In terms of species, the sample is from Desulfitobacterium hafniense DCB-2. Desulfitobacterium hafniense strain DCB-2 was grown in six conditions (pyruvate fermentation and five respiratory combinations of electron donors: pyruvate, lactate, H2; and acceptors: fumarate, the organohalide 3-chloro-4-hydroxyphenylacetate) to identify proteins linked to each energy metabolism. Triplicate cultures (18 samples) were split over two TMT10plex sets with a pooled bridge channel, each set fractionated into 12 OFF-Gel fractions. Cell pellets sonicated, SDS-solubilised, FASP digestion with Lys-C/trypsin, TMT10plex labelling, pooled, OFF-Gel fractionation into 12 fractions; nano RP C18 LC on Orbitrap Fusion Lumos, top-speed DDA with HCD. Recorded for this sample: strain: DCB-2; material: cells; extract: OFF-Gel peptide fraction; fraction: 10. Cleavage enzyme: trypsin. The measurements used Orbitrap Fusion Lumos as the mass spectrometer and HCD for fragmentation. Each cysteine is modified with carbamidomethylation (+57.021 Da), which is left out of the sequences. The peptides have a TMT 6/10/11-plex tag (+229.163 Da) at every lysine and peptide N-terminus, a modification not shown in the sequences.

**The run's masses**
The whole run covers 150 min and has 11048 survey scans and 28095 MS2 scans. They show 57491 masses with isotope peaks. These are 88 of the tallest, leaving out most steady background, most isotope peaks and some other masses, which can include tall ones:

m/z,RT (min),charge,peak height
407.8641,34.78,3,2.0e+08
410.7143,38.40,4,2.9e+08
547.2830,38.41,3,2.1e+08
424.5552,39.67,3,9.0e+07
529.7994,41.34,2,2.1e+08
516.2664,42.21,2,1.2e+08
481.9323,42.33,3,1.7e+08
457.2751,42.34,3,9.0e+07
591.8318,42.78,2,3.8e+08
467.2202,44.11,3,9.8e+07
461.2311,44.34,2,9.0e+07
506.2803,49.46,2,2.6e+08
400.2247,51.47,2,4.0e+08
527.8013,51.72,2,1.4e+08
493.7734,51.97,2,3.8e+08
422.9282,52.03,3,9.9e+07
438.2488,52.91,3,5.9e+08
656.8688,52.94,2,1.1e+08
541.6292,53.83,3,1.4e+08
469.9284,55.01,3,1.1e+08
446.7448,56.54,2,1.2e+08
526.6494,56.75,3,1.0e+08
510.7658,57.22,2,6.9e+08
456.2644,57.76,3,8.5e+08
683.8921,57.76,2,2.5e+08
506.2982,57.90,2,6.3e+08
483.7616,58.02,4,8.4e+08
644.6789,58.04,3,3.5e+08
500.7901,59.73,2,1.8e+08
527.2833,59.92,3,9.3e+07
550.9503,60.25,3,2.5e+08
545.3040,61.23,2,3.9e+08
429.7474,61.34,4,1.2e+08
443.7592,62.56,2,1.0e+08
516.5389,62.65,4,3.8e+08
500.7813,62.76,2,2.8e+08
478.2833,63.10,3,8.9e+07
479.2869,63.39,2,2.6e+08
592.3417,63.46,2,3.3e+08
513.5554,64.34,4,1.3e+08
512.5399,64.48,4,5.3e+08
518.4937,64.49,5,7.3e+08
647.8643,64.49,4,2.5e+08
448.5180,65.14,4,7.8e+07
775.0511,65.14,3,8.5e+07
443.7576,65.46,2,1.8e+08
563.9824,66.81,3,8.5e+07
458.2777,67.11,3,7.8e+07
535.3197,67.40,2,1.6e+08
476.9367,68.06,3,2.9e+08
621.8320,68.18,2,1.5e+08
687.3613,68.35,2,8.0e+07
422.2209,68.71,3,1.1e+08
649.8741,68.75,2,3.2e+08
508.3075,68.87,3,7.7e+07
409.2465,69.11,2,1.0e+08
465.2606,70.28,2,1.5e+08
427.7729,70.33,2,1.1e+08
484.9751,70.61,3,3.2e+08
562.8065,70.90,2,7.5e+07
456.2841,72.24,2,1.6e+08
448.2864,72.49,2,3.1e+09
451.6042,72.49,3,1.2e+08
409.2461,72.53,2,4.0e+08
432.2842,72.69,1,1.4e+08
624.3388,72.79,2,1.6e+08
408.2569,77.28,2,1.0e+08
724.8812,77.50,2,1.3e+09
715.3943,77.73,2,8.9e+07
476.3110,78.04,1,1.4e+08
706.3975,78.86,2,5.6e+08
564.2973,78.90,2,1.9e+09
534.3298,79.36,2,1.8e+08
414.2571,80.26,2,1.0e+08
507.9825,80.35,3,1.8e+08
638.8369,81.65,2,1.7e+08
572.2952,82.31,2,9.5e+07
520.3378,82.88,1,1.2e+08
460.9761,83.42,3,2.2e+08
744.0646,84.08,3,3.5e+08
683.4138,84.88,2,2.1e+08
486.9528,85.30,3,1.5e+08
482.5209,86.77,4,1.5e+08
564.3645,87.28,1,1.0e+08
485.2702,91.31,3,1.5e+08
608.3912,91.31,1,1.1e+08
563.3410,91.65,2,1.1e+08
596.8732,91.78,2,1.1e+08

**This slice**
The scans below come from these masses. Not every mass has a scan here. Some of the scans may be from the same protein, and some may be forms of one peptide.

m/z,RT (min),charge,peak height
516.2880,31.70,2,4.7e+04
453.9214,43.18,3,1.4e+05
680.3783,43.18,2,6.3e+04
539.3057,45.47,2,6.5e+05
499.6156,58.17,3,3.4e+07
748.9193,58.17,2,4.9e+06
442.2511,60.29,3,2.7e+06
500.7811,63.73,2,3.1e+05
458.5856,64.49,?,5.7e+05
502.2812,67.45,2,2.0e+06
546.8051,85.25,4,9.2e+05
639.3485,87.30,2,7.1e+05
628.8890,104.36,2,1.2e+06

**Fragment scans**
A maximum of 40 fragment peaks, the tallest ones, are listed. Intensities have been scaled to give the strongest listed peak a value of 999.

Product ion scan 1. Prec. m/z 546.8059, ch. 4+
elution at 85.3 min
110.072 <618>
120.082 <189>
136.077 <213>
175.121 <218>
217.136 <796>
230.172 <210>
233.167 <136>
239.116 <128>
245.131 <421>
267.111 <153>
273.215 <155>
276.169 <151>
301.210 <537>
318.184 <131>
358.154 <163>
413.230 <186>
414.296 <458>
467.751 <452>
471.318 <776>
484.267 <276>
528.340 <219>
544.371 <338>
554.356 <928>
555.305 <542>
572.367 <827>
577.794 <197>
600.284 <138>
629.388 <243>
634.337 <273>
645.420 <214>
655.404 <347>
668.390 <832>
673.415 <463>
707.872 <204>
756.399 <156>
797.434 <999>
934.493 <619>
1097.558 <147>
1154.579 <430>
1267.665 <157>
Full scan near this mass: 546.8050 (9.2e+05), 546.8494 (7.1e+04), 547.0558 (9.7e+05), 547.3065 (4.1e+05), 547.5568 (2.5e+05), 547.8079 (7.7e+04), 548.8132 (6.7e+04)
Possible identities:
1. ALGTTPFLGYHELAAHTR	0.99
Labelled peaks: 110.072 -> immonium H | 120.082 -> immonium F | 136.077 -> immonium Y | 175.121 -> y1 | 217.136 -> int PF-28 | 230.172 -> whole tag | 239.116 -> int HT | 245.131 -> int PF | 267.111 -> int HE | 273.215 -> a1 | 276.169 -> y2 | 301.210 -> b1 | 318.184 -> int FLG | 358.154 -> int GYH | 413.230 -> y3 | 414.296 -> b2 | 467.751 -> y8(2+) | 471.318 -> b3 | 484.267 -> y4 | 544.371 -> a4 | 554.356 -> b4-18 | 555.305 -> y5 | 572.367 -> b4 | 577.794 -> y10(2+) | 634.337 -> y11(2+) | 645.420 -> a5 | 655.404 -> b5-18 | 668.390 -> y6 | 673.415 -> b5 | 707.872 -> y12(2+) | 756.399 -> y13(2+) | 797.434 -> y7 | 934.493 -> y8 | 1097.558 -> y9 | 1154.579 -> y10 | 1267.665 -> y11

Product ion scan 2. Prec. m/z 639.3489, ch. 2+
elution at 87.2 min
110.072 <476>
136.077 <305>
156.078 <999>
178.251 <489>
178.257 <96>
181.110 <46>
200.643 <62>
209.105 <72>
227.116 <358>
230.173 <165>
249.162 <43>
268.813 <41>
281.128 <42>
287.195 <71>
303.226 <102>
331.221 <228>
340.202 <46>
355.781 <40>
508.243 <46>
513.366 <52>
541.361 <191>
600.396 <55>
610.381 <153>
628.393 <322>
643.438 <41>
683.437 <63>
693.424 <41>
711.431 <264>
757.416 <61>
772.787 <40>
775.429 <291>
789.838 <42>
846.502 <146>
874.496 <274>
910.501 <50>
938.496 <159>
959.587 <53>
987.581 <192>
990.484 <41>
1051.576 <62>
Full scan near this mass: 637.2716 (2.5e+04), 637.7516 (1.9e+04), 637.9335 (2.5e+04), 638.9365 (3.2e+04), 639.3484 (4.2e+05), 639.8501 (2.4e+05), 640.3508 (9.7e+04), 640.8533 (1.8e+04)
Possible identities:
1. TPLSM[Oxidation]YLAH	0.99
Labelled peaks: 110.072 -> immonium H | 136.077 -> immonium Y | 156.078 -> y1 | 209.105 -> y2-18 | 227.116 -> y2 | 230.173 -> whole tag | 303.226 -> a1 | 331.221 -> b1 | 340.202 -> y3 | 513.366 -> a3 | 541.361 -> b3 | 600.396 -> a4 | 610.381 -> b4-18 | 628.393 -> b4 | 711.431 -> b5-64 | 757.416 -> b5-18 | 775.429 -> b5 | 874.496 -> b6-64 | 910.501 -> a6 | 938.496 -> b6 | 987.581 -> b7-64 | 1051.576 -> b7

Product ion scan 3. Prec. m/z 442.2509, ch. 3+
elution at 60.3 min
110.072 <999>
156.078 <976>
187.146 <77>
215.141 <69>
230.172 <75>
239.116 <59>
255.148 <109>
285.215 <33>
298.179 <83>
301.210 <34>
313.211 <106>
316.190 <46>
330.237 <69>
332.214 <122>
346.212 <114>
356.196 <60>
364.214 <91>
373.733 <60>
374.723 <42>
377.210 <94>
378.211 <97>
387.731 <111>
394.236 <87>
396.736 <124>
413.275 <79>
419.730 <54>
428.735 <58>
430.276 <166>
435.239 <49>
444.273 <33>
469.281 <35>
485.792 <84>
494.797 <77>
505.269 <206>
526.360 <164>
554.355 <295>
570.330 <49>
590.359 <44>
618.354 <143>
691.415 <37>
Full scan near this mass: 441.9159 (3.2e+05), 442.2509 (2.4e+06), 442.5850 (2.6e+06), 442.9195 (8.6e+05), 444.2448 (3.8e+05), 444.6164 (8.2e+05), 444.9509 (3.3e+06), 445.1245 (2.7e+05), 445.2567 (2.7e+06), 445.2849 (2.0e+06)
Possible identities:
1. M[Oxidation]QLHTLTVH	0.99
Labelled peaks: 110.072 -> immonium H | 156.078 -> y1 | 187.146 -> int TL-28 | 215.141 -> int TL | 230.172 -> whole tag | 239.116 -> int HT | 255.148 -> y2 | 298.179 -> int TLT-18 | 316.190 -> int TLT | 356.196 -> y3 | 377.210 -> b1 | 378.211 -> b4(2+) | 419.730 -> b5-18(2+) | 428.735 -> b5(2+) | 469.281 -> y4 | 505.269 -> b2 | 554.355 -> b3-64 | 570.330 -> y5 | 590.359 -> a3 | 618.354 -> b3 | 691.415 -> b4-64

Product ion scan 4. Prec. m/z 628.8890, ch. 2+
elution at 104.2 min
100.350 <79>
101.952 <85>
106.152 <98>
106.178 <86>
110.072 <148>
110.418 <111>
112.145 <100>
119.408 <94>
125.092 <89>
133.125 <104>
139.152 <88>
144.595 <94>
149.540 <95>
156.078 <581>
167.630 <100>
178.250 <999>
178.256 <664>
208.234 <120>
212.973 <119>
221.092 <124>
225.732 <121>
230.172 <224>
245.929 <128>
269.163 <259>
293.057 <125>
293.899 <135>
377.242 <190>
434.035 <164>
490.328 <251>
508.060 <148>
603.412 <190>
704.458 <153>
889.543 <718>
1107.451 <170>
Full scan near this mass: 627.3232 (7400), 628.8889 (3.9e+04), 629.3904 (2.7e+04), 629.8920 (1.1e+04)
Possible identities:
1. FLLTQGVLH	0.99
Labelled peaks: 110.072 -> immonium H | 156.078 -> y1 | 230.172 -> whole tag | 269.163 -> y2 | 377.242 -> b1 | 490.328 -> b2 | 603.412 -> b3 | 704.458 -> b4 | 889.543 -> b6

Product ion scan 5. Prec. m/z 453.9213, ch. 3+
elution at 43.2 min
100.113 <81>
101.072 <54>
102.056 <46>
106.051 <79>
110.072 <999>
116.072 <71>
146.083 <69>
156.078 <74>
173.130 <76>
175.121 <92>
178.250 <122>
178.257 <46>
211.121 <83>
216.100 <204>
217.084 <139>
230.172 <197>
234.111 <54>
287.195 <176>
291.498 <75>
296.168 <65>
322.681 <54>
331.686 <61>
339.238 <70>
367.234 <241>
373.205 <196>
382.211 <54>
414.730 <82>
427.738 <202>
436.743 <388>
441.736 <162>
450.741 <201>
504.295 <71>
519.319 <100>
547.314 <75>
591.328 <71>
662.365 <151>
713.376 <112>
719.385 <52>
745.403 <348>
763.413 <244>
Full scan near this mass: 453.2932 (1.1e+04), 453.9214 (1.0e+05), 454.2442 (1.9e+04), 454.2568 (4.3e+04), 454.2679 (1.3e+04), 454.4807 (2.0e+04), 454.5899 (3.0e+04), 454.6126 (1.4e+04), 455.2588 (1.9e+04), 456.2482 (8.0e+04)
Possible identities:
1. HHSATHLLQS	0.99
Labelled peaks: 101.072 -> immonium Q | 106.051 -> y1 | 110.072 -> immonium H | 216.100 -> y2-18 | 217.084 -> y2-17 | 230.172 -> whole tag | 234.111 -> y2 | 296.168 -> b3(2+) | 322.681 -> b4-18(2+) | 331.686 -> b4(2+) | 339.238 -> a1 | 367.234 -> b1 | 373.205 -> b5-18(2+) | 382.211 -> b5(2+) | 441.736 -> b6-18(2+) | 450.741 -> b6(2+) | 504.295 -> b2 | 591.328 -> b3 | 662.365 -> b4 | 745.403 -> b5-18 | 763.413 -> b5

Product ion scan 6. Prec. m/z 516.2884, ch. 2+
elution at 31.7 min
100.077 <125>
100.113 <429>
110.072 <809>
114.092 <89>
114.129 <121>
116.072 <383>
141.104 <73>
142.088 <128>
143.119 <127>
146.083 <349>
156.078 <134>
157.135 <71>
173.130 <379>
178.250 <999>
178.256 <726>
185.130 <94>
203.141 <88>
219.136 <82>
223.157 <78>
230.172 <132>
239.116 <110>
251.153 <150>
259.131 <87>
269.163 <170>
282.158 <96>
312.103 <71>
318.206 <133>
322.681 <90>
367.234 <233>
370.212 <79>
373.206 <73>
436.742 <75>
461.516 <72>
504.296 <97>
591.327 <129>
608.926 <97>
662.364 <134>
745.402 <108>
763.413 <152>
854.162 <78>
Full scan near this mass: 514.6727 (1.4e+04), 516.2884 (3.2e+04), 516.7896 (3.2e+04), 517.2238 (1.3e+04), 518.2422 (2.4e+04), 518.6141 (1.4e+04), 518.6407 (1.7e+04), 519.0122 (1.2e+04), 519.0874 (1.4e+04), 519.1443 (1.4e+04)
Compared with scan 5, the neutral mass is about 328.18 Da lighter. Recurring here: that scan's b1, b2, b3, b4 and b5.
Possible identities:
1. HHSATHL	0.95
Labelled peaks: 110.072 -> immonium H | 114.092 -> y1-18 | 230.172 -> whole tag | 251.153 -> y2-18 | 269.163 -> y2 | 322.681 -> b4-18(2+) | 367.234 -> b1 | 370.212 -> y3 | 373.206 -> b5-18(2+) | 504.296 -> b2 | 591.327 -> b3 | 662.364 -> b4 | 745.402 -> b5-18 | 763.413 -> b5

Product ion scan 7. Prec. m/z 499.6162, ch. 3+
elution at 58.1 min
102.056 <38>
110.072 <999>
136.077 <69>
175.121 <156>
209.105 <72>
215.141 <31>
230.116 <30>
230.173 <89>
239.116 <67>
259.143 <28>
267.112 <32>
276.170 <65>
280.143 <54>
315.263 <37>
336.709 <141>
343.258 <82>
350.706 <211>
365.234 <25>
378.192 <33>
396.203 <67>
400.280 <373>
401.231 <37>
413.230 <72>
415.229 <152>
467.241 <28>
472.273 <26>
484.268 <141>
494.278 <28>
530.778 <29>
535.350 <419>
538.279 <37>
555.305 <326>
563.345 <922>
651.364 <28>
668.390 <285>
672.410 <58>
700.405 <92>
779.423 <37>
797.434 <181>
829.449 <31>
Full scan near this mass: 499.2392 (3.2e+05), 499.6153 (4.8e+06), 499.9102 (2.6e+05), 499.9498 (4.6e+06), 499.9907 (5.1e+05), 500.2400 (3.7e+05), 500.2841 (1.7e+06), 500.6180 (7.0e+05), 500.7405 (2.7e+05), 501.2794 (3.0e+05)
Relative to scan 1, the neutral mass is about 687.37 Da lighter. Recurring here: that scan's y1, y2, y3, y4, y5, y6 and y7.
Possible identities:
1. LGYHELAAHTR	0.99
Labelled peaks: 102.056 -> immonium E | 110.072 -> immonium H | 136.077 -> immonium Y | 175.121 -> y1 | 209.105 -> int AH | 230.173 -> whole tag | 239.116 -> int HT | 259.143 -> y2-17 | 267.112 -> int HE | 276.170 -> y2 | 280.143 -> int AAH | 315.263 -> a1 | 343.258 -> b1 | 350.706 -> b4(2+) | 396.203 -> y3-17 | 400.280 -> b2 | 413.230 -> y3 | 415.229 -> b5(2+) | 467.241 -> y4-17 | 484.268 -> y4 | 535.350 -> a3 | 538.279 -> y5-17 | 555.305 -> y5 | 563.345 -> b3 | 651.364 -> y6-17 | 668.390 -> y6 | 672.410 -> a4 | 700.405 -> b4 | 779.423 -> y7-18 | 797.434 -> y7 | 829.449 -> b5

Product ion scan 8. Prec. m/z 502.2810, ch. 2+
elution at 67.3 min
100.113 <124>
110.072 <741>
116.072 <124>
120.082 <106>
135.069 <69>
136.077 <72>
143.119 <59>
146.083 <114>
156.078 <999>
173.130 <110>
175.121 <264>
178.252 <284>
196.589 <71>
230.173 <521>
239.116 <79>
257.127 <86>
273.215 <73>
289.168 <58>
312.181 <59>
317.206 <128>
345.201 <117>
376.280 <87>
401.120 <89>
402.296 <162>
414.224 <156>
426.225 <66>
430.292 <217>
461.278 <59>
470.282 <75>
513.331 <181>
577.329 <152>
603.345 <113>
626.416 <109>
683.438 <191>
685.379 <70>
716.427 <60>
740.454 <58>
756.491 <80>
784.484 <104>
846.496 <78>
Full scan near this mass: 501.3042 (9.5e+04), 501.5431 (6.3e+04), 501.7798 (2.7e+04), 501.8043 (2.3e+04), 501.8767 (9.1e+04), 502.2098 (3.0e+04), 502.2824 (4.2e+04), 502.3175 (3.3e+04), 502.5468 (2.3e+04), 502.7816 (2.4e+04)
Possible identities:
1. SIM[Oxidation]LGTH	0.98
Labelled peaks: 110.072 -> immonium H | 156.078 -> y1 | 230.173 -> whole tag | 239.116 -> y2-18 | 257.127 -> y2 | 317.206 -> b1 | 402.296 -> a2 | 430.292 -> b2 | 470.282 -> precursor-64(2+) | 513.331 -> b3-64 | 577.329 -> b3 | 626.416 -> b4-64 | 683.438 -> b5-64 | 784.484 -> b6-64

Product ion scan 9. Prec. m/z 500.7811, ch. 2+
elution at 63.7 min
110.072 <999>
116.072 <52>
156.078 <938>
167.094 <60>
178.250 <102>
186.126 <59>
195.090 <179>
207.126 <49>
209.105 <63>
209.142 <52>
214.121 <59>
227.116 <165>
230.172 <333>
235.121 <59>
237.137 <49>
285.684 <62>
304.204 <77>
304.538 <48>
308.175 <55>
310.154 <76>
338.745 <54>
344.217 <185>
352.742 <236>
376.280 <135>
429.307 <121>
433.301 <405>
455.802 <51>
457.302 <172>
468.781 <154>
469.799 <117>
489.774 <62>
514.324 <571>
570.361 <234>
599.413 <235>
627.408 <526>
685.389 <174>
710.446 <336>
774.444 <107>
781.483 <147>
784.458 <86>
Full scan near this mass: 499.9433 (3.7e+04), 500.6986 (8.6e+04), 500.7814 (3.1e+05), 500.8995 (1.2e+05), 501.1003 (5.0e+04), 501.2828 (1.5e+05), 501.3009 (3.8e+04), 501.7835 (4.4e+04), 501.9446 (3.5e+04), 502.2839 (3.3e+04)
Possible identities:
1. NIGIM[Oxidation]AH	0.99
Labelled peaks: 110.072 -> immonium H | 156.078 -> y1 | 209.105 -> y2-18 | 227.116 -> y2 | 230.172 -> whole tag | 310.154 -> y3-64 | 344.217 -> b1 | 429.307 -> a2 | 457.302 -> b2 | 468.781 -> precursor-64(2+) | 514.324 -> b3 | 599.413 -> a4 | 627.408 -> b4 | 710.446 -> b5-64 | 774.444 -> b5 | 781.483 -> b6-64

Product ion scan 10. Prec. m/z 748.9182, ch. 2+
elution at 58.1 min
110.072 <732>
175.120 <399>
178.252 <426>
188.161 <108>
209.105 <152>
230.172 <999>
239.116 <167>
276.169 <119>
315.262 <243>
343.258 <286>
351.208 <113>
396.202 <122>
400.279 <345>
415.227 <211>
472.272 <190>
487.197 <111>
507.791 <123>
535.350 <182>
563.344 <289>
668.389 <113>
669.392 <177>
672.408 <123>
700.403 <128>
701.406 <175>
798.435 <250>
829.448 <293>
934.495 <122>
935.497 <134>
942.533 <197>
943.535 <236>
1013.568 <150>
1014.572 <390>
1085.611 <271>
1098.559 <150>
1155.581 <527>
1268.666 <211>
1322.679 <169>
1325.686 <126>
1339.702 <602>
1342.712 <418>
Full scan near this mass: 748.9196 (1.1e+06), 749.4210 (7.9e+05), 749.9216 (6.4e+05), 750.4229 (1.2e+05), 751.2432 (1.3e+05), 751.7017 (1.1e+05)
Same neutral mass as scan 7, in a different charge state and at about the same time. The peaks in common include scan 7's b2, b3, b4, b5, b5(2+), y1, y2 and y6.
Possible identities:
1. LGYHELAAHTR	0.99
Labelled peaks: 110.072 -> immonium H | 175.120 -> y1 | 230.172 -> whole tag | 276.169 -> y2 | 315.262 -> a1 | 343.258 -> b1 | 396.202 -> y3-17 | 400.279 -> b2 | 415.227 -> b5(2+) | 487.197 -> int GYHE | 535.350 -> a3 | 563.344 -> b3 | 668.389 -> y6 | 672.408 -> a4 | 700.403 -> b4 | 829.448 -> b5 | 934.495 -> y8 | 935.497 -> y8+i | 942.533 -> b6 | 943.535 -> b6+i | 1013.568 -> b7

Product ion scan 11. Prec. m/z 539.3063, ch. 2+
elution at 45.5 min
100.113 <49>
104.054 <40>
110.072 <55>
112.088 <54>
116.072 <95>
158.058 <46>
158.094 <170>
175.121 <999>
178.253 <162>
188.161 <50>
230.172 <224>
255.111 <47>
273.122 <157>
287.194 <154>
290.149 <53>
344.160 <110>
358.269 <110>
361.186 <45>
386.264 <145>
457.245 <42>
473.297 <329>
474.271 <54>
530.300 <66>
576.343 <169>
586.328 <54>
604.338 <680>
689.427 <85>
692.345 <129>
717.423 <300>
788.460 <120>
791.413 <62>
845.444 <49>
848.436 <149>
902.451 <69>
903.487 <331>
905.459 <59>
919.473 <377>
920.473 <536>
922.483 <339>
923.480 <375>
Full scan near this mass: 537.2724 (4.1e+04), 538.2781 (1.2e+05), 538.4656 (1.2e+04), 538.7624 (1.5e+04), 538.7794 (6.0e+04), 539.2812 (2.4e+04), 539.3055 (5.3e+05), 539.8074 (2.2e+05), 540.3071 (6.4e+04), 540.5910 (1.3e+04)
Possible identities:
1. GVSMIADR	0.99
Labelled peaks: 104.054 -> immonium M | 112.088 -> immonium R-17 | 158.094 -> y1-17 | 175.121 -> y1 | 230.172 -> whole tag | 273.122 -> y2-17 | 287.194 -> b1 | 290.149 -> y2 | 344.160 -> y3-17 | 358.269 -> a2 | 361.186 -> y3 | 386.264 -> b2 | 457.245 -> y4-17 | 473.297 -> b3 | 474.271 -> y4 | 530.300 -> precursor-18(2+) | 576.343 -> a4 | 586.328 -> b4-18 | 604.338 -> b4 | 689.427 -> a5 | 692.345 -> y6 | 717.423 -> b5 | 788.460 -> b6 | 791.413 -> y7 | 903.487 -> b7

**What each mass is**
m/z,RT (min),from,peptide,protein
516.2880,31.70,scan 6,HHSATHL,alaS
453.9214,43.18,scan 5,HHSATHLLQS,alaS
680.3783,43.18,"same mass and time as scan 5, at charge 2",HHSATHLLQS,alaS
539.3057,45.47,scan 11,GVSMIADR,fusA
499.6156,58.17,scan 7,LGYHELAAHTR,alaS
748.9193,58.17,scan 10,LGYHELAAHTR,alaS
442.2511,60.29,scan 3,M[Oxidation]QLHTLTVH,gatA
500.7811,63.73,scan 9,NIGIM[Oxidation]AH,fusA
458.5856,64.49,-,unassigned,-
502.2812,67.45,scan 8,SIM[Oxidation]LGTH,gatA
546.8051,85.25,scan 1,ALGTTPFLGYHELAAHTR,alaS
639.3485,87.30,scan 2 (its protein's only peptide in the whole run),TPLSM[Oxidation]YLAH,Dhaf_4252 (or a close relative) (rests on one peptide)
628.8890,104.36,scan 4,FLLTQGVLH,alaS

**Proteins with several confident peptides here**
- Scans 1, 4, 5, 6, 7 and 10: 5 peptides of Alanine--tRNA ligase (alaS, B8FQC2). These scans cover residues 450-467, 534-542 and 562-571 of its 875 residues.
- Scans 3 and 8: 2 peptides of Glutamyl-tRNA(Gln) amidotransferase subunit A (gatA, B8FXM3). These scans cover residues 1-9 and 360-366 of its 491 residues.
- Scans 9 and 11: 2 peptides of Elongation factor G (fusA, B8G1W3). These scans cover residues 12-18 and 147-154 of its 692 residues.